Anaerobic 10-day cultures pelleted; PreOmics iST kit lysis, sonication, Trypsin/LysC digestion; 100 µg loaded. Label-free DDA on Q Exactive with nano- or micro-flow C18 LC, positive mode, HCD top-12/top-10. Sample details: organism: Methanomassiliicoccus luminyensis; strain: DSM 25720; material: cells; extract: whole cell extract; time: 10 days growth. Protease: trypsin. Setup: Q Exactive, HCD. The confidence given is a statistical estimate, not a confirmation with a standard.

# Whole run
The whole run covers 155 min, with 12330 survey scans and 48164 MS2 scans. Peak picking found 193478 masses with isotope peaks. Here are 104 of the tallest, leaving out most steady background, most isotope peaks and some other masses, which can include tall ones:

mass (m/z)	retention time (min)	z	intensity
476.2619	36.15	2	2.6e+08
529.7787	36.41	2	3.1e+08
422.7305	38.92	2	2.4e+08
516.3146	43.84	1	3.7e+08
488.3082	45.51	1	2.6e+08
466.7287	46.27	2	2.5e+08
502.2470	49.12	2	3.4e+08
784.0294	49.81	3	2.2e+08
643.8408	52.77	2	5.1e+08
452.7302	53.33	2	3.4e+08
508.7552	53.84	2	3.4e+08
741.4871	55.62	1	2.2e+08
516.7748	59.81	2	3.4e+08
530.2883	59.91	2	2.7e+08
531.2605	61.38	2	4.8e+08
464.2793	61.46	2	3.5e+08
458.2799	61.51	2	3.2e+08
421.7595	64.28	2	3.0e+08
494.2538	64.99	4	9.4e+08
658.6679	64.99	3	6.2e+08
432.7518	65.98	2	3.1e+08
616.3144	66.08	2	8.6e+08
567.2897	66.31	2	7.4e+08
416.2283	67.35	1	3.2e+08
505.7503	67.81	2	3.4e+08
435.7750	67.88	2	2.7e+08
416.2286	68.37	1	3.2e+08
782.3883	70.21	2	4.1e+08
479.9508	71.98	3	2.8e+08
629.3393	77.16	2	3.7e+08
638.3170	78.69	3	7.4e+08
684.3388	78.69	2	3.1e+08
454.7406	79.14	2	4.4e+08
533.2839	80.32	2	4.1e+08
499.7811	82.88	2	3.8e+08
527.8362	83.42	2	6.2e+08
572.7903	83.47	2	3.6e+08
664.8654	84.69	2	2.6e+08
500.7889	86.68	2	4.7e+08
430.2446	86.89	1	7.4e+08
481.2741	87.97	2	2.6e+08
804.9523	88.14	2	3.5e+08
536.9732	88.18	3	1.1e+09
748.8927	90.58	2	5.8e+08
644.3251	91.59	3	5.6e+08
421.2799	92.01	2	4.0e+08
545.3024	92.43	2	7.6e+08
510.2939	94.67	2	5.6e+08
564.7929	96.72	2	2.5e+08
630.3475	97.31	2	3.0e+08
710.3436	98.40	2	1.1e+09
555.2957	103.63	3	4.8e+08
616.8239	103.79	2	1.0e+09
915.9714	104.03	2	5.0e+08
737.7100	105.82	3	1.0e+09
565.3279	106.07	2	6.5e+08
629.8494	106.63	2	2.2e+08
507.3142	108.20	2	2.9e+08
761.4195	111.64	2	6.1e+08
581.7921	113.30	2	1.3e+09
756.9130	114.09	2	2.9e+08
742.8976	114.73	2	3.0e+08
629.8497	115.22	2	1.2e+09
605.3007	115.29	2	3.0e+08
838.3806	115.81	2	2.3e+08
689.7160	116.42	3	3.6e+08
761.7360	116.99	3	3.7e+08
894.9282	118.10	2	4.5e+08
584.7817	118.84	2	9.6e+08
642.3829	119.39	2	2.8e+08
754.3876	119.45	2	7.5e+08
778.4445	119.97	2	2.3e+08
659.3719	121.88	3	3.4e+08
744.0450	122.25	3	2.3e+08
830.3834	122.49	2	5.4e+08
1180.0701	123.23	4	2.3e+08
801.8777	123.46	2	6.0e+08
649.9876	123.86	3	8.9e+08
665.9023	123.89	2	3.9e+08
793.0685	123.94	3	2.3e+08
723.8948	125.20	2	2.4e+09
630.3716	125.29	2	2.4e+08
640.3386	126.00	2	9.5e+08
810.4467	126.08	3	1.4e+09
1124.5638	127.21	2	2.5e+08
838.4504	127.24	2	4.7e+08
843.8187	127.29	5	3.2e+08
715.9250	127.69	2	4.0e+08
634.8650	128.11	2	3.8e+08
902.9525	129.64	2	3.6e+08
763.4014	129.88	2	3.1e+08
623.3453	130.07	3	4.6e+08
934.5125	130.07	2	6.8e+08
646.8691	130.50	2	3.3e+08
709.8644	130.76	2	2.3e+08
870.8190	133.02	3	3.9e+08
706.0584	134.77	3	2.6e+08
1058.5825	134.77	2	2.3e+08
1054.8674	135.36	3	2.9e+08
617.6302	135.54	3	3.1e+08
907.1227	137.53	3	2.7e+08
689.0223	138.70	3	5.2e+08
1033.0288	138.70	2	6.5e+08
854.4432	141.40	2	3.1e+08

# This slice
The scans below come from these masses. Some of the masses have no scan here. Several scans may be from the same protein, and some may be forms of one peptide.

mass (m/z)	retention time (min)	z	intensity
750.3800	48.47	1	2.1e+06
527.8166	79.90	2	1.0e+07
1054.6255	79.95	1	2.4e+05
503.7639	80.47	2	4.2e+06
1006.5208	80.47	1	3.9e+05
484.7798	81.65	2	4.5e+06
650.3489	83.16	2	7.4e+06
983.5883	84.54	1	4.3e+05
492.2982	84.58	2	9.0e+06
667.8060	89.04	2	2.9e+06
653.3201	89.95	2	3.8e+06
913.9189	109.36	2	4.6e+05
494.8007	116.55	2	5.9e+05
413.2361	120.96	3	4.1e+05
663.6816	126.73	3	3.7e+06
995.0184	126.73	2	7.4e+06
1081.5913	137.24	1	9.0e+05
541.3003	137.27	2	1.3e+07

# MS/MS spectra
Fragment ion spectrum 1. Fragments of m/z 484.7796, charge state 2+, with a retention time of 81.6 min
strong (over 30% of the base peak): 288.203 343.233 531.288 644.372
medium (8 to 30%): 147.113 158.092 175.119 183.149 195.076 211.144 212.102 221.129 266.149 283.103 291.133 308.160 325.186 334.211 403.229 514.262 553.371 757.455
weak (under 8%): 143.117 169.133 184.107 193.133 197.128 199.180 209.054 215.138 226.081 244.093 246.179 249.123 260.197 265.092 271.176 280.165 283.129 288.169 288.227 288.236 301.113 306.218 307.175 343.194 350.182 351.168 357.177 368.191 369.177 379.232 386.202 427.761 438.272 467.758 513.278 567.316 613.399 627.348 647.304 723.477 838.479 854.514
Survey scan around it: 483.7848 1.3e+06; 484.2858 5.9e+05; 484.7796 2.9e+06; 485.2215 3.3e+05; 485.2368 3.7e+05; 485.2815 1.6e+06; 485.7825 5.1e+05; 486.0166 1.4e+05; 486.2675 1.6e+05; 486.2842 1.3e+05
Labelled peaks: 288.20 y2 | 644.37 y5 | 531.29 y4 | 757.46 y6 | 175.12 y1 | 403.23 y3 | 308.16 b3-NH3 | 183.15 int PL-CO | 325.19 b3 | 266.15 y4^2+ | 211.14 int PL | 158.09 y1-NH3 | 212.10 b2 | 514.26 y4-NH3 | 195.08 b2-NH3 | 427.76 y7^2+ | 184.11 a2 | 307.18 b3-H2O | 627.35 y5-NH3 | 357.18 int LQD | 567.32 int PLLQD | 244.09 int QD | 854.51 y7 | 513.28 y4-H2O | 271.18 y2-NH3 | 386.20 y3-NH3 | 438.27 b4 | 379.23 y6^2+
Interpretation: NPLLQDIR
ID confidence: high
Other possibilities: none
From: Nucleoside-triphosphatase MMINT_12250 (MMINT_12250, R9T773, Methanomassiliicoccus intestinalis)

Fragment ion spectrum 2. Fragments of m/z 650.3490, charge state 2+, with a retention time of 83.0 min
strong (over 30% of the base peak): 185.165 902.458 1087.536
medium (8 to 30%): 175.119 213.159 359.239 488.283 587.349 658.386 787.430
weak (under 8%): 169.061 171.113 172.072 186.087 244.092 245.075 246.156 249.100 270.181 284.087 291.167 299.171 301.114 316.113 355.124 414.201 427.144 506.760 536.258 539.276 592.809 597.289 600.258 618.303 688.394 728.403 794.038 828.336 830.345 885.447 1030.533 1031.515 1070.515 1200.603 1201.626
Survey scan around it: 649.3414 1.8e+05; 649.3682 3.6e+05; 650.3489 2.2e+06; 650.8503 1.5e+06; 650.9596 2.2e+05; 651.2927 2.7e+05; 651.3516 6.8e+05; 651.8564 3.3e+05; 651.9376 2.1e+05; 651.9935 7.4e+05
Labelled peaks: 1087.54 y10 | 185.17 a2 | 902.46 y8 | 787.43 y7 | 213.16 b2 | 658.39 y6 | 488.28 y4 | 587.35 y5 | 359.24 y3 | 175.12 y1 | 1070.52 y10-NH3 | 186.09 int GQ | 244.09 int QD | 301.11 int GQD | 246.16 y2 | 316.11 int DEA | 299.17 int IGQ | 171.11 int IG | 270.18 b3 | 414.20 int IGQD | 245.08 int DE | 506.76 y9-H2O^2+
Interpretation: VIGQDEAVELAR
ID confidence: high
Other possibilities: none
From: LonB like ATP-ase no protease domain protein (MMINT_11660, R9TAR8, Methanomassiliicoccus intestinalis)

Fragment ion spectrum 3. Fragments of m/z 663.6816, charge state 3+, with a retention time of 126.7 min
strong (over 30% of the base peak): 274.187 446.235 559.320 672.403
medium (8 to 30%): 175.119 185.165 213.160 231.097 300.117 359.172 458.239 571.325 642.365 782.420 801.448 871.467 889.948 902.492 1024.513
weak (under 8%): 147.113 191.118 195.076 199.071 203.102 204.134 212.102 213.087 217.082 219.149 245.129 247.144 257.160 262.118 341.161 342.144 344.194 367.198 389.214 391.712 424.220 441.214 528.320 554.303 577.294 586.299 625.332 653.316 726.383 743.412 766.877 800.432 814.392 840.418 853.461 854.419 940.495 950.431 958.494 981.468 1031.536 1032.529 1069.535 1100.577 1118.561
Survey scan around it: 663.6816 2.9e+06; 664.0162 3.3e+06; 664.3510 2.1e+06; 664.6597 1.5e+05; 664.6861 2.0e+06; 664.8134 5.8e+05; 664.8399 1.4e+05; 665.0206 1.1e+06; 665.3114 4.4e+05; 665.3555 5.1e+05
Labelled peaks: 274.19 y2 | 446.24 y4 | 559.32 y5 | 672.40 y6 | 801.45 y7 | 902.49 y8 | 185.17 int VL-CO | 458.24 b4 | 359.17 b3 | 175.12 y1 | 871.47 b9 | 642.37 b6 | 213.16 int VL | 782.42 b8-H2O | 571.33 b5 | 231.10 int ET | 212.10 b2 | 743.41 b7 | 199.07 int SE-H2O | 1118.56 y10 | 958.49 b10 | 344.19 int PFV | 213.09 int ET-H2O | 800.43 b8 | 342.14 b3-NH3 | 219.15 int FV-CO | 940.50 b10-H2O | 625.33 b6-NH3 | 389.21 y3 | 554.30 b5-NH3 | 441.21 b4-NH3 | 341.16 b3-H2O | 1069.54 b11-H2O | 1031.54 y9 | 245.13 int PF | 726.38 b7-NH3 | 586.30 y11-H2O^2+ | 203.10 int ET-CO | 528.32 int PFVLA | 257.16 y2-NH3 | 853.46 b9-H2O | 247.14 int FV | 195.08 b2-NH3 | 217.08 int SE
Interpretation: NPFVLATGASETEILGDVR
ID confidence: high
Other possibilities: none
From: LonB like ATP-ase no protease domain protein (MMINT_11660, R9TAR8, Methanomassiliicoccus intestinalis)

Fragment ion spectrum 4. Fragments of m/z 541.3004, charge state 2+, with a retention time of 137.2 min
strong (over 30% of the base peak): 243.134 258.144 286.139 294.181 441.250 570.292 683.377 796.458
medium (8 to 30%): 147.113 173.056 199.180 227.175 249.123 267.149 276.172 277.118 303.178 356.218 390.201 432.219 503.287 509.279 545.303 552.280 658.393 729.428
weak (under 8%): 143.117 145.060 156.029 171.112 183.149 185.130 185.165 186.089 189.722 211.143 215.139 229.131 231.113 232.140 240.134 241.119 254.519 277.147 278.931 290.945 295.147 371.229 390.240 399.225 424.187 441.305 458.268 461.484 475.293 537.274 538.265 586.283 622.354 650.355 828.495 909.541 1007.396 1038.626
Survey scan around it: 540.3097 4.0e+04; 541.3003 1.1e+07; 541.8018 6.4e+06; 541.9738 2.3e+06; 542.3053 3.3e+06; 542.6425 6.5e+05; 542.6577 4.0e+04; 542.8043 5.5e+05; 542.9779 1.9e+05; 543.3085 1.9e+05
Labelled peaks: 683.38 y5 | 796.46 y6 | 286.14 b3 | 294.18 y2 | 441.25 y3 | 243.13 int LE | 570.29 y4 | 258.14 a3 | 390.20 int LEF | 356.22 int ILE | 199.18 int LI-CO | 173.06 b2 | 147.11 y1 | 227.18 int LI | 552.28 y4-H2O | 277.12 int EF | 276.17 y2-H2O | 249.12 int EF-CO | 503.29 int ILEF | 145.06 a2 | 215.14 int LE-CO | 537.27 int LEFF | 399.23 b4 | 909.54 y7 | 424.19 int EFF | 143.12 int GL-CO | 371.23 a4 | 171.11 int GL
Interpretation: DGLILEFFK
ID confidence: high
Other possibilities: none
From: A-type ATP synthase subunit D (atpD, R9T3X9, Methanomassiliicoccus intestinalis)

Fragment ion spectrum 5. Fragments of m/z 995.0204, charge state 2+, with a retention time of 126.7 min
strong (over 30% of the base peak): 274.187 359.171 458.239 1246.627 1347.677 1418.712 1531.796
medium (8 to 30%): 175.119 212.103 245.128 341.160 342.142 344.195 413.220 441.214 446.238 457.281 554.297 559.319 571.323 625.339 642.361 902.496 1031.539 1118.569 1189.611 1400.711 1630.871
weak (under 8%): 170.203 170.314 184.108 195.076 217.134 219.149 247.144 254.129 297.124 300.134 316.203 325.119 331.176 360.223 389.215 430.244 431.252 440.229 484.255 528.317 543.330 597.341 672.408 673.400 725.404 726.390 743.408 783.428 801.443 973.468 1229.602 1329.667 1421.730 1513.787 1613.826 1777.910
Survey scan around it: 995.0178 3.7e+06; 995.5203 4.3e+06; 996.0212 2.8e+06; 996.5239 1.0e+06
The same neutral mass as scan 3, in a different charge state and at about the same time. Recurring here: that scan's y3, y4, y5, y6, y7, y8, y9 and y10.
Labelled peaks: 274.19 y2 | 359.17 b3 | 1531.80 y15 | 1418.71 y14 | 1347.68 y13 | 1246.63 y12 | 458.24 b4 | 212.10 b2 | 342.14 b3-NH3 | 1118.57 y10 | 441.21 b4-NH3 | 341.16 b3-H2O | 344.20 int PFV | 1189.61 y11 | 1630.87 y16 | 571.32 b5 | 245.13 int PF | 554.30 b5-NH3 | 642.36 b6 | 175.12 y1 | 902.50 y8 | 1400.71 y14-H2O | 559.32 y5 | 625.34 b6-NH3 | 446.24 y4 | 1031.54 y9 | 457.28 int PFVL | 430.24 a4 | 1513.79 y15-H2O | 528.32 int PFVLA | 440.23 b4-H2O | 217.13 int PF-CO | 195.08 b2-NH3 | 543.33 a5 | 672.41 y6 | 219.15 int FV-CO | 331.18 a3 | 247.14 int FV | 801.44 y7 | 389.22 y3 | 184.11 a2 | 1329.67 y13-H2O | 1613.83 y16-NH3 | 725.40 b7-H2O | 743.41 b7 | 783.43 y7-H2O | 1229.60 y12-NH3
Interpretation: NPFVLATGASETEILGDVR
ID confidence: high
Other possibilities: none
From: LonB like ATP-ase no protease domain protein (MMINT_11660, R9TAR8, Methanomassiliicoccus intestinalis)

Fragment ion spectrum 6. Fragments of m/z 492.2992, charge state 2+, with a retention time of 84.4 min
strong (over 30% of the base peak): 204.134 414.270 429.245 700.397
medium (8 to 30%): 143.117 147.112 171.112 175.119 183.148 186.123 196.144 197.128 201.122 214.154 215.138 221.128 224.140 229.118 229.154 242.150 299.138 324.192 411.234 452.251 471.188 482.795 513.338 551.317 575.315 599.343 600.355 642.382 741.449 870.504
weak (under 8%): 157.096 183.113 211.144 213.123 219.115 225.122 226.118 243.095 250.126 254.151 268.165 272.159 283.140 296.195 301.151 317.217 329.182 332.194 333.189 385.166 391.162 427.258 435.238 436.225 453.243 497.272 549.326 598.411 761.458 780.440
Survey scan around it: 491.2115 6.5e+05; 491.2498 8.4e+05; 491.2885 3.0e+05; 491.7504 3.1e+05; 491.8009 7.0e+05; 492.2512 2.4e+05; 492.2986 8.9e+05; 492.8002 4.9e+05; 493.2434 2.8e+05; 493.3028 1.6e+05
Labelled peaks: 429.25 y5 | 700.40 y8 | 204.13 y2 | 870.50 y10 | 143.12 a2 | 171.11 b2 | 147.11 y1 | 186.12 y2-H2O | 272.16 int GIT | 332.19 y4 | 283.14 int PGAG | 226.12 int PGA | 268.17 int GLP | 329.18 int GITG | 254.15 int GIT-H2O
Interpretation: IGITGLPGAGK
ID confidence: high
Other possibilities: none
From: Nucleoside-triphosphatase MMINT_12250 (MMINT_12250, R9T773, Methanomassiliicoccus intestinalis)

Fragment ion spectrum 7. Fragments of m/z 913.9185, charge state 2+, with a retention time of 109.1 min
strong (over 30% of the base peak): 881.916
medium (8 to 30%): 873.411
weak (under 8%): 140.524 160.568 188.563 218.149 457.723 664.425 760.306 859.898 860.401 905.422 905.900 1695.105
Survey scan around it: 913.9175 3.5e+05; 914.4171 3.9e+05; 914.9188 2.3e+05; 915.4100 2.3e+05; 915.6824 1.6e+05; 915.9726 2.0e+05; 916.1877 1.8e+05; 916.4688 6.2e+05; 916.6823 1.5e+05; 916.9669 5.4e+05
Labelled peaks: none made
Interpretation: unknown

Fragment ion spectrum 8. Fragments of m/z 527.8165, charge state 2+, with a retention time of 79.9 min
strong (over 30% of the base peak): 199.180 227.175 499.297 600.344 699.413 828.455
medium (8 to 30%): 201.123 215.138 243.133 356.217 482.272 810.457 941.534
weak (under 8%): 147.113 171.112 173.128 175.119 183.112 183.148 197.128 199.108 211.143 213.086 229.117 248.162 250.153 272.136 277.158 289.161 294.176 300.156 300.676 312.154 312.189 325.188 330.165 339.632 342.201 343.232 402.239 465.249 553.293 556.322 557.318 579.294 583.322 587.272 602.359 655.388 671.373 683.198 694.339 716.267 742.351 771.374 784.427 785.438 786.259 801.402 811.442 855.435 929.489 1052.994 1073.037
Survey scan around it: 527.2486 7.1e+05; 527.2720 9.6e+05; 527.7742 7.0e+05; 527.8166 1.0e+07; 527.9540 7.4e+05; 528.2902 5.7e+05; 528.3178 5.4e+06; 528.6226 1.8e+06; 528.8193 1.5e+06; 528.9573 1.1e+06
Labelled peaks: 828.46 y7 | 199.18 a2 | 699.41 y6 | 499.30 y4 | 600.34 y5 | 227.18 b2 | 941.53 y8 | 243.13 int LE | 215.14 int LE-CO | 356.22 b3 | 201.12 int VT | 482.27 y4-NH3 | 175.12 y1 | 250.15 y4^2+ | 312.15 int EVT-H2O | 342.20 int LEV | 183.15 int PI-CO | 272.14 y2-NH3 | 289.16 y2 | 183.11 int VT-H2O | 583.32 y5-NH3 | 312.19 int TPI | 300.68 y5^2+ | 229.12 int EV | 325.19 int PIN | 171.11 int TP-CO | 199.11 int TP | 330.17 int EVT | 211.14 int PI | 173.13 int VT-CO
Interpretation: ILEVTPINR
ID confidence: high
Other possibilities: none
From: Nucleoside-triphosphatase MMINT_12250 (MMINT_12250, R9T773, Methanomassiliicoccus intestinalis)

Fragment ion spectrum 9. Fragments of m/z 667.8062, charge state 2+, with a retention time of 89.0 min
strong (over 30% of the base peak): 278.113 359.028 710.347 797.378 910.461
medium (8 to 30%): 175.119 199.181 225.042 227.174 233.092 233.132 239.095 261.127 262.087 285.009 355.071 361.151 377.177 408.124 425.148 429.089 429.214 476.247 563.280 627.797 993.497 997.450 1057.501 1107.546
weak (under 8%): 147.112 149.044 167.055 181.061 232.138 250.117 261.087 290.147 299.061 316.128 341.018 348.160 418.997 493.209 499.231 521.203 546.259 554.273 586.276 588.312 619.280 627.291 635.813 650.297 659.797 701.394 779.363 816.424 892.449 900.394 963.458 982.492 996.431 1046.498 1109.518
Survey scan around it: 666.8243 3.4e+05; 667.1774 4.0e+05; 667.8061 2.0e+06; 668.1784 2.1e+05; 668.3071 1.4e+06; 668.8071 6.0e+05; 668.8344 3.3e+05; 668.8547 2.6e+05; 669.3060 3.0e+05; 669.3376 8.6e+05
Labelled peaks: 797.38 y7 | 910.46 y8 | 710.35 y6 | 278.11 b2 | 425.15 b3 | 563.28 y5 | 175.12 y1 | 993.50 y9-CH4SO | 377.18 y3 | 1057.50 y9 | 262.09 int NM(ox) | 233.13 int M(ox)L-CO | 408.12 b3-NH3 | 476.25 y4 | 1107.55 y10-CH4SO | 261.13 int M(ox)L | 361.15 b3-CH4SO | 261.09 b2-NH3 | 779.36 y7-H2O | 554.27 y10-CH4SO^2+ | 892.45 y8-H2O | 250.12 a2 | 586.28 y10^2+ | 521.20 b4-NH3 | 546.26 y5-NH3 | 290.15 y2 | 348.16 int M(ox)LS
Interpretation: YNM(ox)LSFSVSDR
ID confidence: high
Other possibilities: none
From: Exosome complex component Rrp41 (rrp41, R9T906, Methanomassiliicoccus intestinalis)

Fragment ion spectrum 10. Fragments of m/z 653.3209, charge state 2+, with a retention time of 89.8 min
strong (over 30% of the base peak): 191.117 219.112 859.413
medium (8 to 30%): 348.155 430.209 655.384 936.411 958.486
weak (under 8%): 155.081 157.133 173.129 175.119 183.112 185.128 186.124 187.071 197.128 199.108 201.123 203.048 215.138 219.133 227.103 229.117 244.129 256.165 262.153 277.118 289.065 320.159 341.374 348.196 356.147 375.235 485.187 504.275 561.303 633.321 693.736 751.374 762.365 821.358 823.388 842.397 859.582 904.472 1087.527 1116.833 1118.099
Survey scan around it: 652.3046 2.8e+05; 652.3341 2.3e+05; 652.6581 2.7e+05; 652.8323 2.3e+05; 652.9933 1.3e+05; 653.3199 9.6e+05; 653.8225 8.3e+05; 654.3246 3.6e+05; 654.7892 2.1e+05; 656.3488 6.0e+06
Labelled peaks: 859.41 y7 | 219.11 b2 | 191.12 a2 | 348.16 b3 | 430.21 y7^2+ | 958.49 y8 | 1087.53 y9 | 633.32 y5 | 227.10 int PE | 762.37 y6 | 201.12 int EV-CO | 175.12 y1 | 504.28 y4 | 277.12 int FE | 320.16 a3 | 842.40 y7-NH3 | 229.12 int EV | 356.15 int PEE | 199.11 int PE-CO | 197.13 int VP | 262.15 y2
Interpretation: AFEVPEEE(me)VSR
ID confidence: low
Other possibilities: none
From: RNA-binding protein-like protein (MMALV_16170, M9SG38, Methanomethylophilus alvi), if the peptide is right

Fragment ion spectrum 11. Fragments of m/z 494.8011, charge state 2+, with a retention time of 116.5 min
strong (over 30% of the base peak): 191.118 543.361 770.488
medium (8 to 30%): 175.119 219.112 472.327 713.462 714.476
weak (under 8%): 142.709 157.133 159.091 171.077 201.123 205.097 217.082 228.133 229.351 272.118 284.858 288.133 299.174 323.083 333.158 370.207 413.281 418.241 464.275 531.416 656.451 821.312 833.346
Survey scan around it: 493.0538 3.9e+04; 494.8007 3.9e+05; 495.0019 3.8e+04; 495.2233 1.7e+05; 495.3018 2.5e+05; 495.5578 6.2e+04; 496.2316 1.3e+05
Labelled peaks: 770.49 y8 | 191.12 a2 | 543.36 y5 | 713.46 y7 | 175.12 y1 | 472.33 y4 | 219.11 b2 | 656.45 y6 | 205.10 int FG | 333.16 b4 | 299.17 int GGIA | 228.13 int GGI
Interpretation: AFGGIAALLR
ID confidence: high
Other possibilities: none
From: Peptide chain release factor subunit 1 (prf1, M9SKY2, Methanomethylophilus alvi)

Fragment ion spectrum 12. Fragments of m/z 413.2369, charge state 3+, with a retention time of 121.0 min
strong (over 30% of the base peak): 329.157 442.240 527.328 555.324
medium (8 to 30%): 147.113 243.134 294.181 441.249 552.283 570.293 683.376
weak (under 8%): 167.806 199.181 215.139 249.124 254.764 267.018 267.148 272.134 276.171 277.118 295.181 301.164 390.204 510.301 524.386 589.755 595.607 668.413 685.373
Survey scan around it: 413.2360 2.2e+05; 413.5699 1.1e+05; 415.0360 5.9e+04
Compared with scan 4, this peptide measures about 156.10 Da heavier. The peaks in common include that scan's y1, y2, y3, y4 and y5. Shifted by that mass: scan 4's b2 to 329.16 (b3 here), b3 to 442.24 (b4 here), b4 to 555.32 (b5 here).
Labelled peaks: 442.24 b4 | 555.32 b5 | 527.33 a5 | 329.16 b3 | 683.38 y5 | 294.18 y2 | 441.25 y3 | 243.13 int LE | 570.29 y4 | 147.11 y1 | 552.28 y4-H2O | 249.12 int EF-CO | 215.14 int LE-CO | 277.12 int EF | 390.20 int LEF | 276.17 y2-H2O | 301.16 a3 | 668.41 b6 | 272.13 b2
Interpretation: RDGLILEFFK
ID confidence: high
Other possibilities: none
From: A-type ATP synthase subunit D (atpD, R9T3X9, Methanomassiliicoccus intestinalis)

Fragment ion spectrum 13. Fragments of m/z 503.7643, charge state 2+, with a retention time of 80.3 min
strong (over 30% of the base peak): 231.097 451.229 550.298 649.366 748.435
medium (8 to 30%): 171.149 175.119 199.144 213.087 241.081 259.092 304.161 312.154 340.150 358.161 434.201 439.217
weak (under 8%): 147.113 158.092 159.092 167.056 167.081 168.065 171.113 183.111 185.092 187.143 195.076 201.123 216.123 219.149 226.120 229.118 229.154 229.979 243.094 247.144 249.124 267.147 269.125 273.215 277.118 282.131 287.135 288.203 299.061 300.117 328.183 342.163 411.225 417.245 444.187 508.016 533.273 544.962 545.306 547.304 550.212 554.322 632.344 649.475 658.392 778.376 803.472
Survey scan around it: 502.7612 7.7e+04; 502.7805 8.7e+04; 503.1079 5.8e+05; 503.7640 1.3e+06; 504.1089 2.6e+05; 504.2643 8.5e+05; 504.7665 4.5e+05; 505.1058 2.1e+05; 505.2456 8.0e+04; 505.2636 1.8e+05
Labelled peaks: 550.30 y4 | 649.37 y5 | 451.23 y3 | 748.44 y6 | 231.10 a2 | 259.09 b2 | 175.12 y1 | 340.15 b3-H2O | 171.15 int VV-CO | 241.08 b2-H2O | 434.20 y3-NH3 | 439.22 b4-H2O | 304.16 y2 | 358.16 b3 | 199.14 int VV | 287.14 y2-NH3 | 277.12 int FE | 201.12 int EV-CO | 219.15 int VF-CO | 533.27 y4-NH3 | 158.09 y1-NH3 | 632.34 y5-NH3 | 247.14 int VF | 249.12 int FE-CO | 229.12 int EV
Interpretation: EEVVVFER
ID confidence: high
Other possibilities: none
From: LonB like ATP-ase no protease domain protein (MMINT_11660, R9TAR8, Methanomassiliicoccus intestinalis)

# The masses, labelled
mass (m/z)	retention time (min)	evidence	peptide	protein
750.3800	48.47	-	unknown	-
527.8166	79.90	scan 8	ILEVTPINR	Nucleoside-triphosphatase MMINT_12250 (R9T773)
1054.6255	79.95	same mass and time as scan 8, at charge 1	ILEVTPINR	Nucleoside-triphosphatase MMINT_12250 (R9T773)
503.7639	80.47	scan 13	EEVVVFER	LonB like ATP-ase no protease domain protein (R9TAR8)
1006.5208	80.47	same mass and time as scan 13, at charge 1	EEVVVFER	LonB like ATP-ase no protease domain protein (R9TAR8)
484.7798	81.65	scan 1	NPLLQDIR	Nucleoside-triphosphatase MMINT_12250 (R9T773)
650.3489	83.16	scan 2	VIGQDEAVELAR	LonB like ATP-ase no protease domain protein (R9TAR8)
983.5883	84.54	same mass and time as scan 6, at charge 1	IGITGLPGAGK	Nucleoside-triphosphatase MMINT_12250 (R9T773)
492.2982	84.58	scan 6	IGITGLPGAGK	Nucleoside-triphosphatase MMINT_12250 (R9T773)
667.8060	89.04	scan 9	YNM(ox)LSFSVSDR	rrp41
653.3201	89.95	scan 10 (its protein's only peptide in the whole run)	AFEVPEEE(me)VSR (uncertain)	RNA-binding protein-like protein (M9SG38), if the peptide is right (rests on one peptide)
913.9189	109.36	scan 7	unknown	-
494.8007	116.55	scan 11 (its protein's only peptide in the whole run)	AFGGIAALLR	prf1 (rests on one peptide)
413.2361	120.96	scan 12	RDGLILEFFK	atpD
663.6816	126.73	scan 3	NPFVLATGASETEILGDVR	LonB like ATP-ase no protease domain protein (R9TAR8)
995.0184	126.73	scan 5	NPFVLATGASETEILGDVR	LonB like ATP-ase no protease domain protein (R9TAR8)
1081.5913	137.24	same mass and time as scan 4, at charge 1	DGLILEFFK	atpD
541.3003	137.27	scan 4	DGLILEFFK	atpD

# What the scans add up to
- Scans 1, 6 and 8: 3 peptides of Nucleoside-triphosphatase MMINT_12250 (MMINT_12250, R9T773, Methanomassiliicoccus intestinalis). These scans cover residues 7-17, 143-150 and 157-165 of its 181 residues.
- Scans 2, 3, 5 and 13: 3 peptides of LonB like ATP-ase no protease domain protein (MMINT_11660, R9TAR8, Methanomassiliicoccus intestinalis). These scans cover residues 32-43, 201-208 and 242-260 of its 510 residues.
- Scans 4 and 12: 2 peptides of A-type ATP synthase subunit D (atpD, R9T3X9, Methanomassiliicoccus intestinalis). These scans cover residues 34-43 of its 211 residues.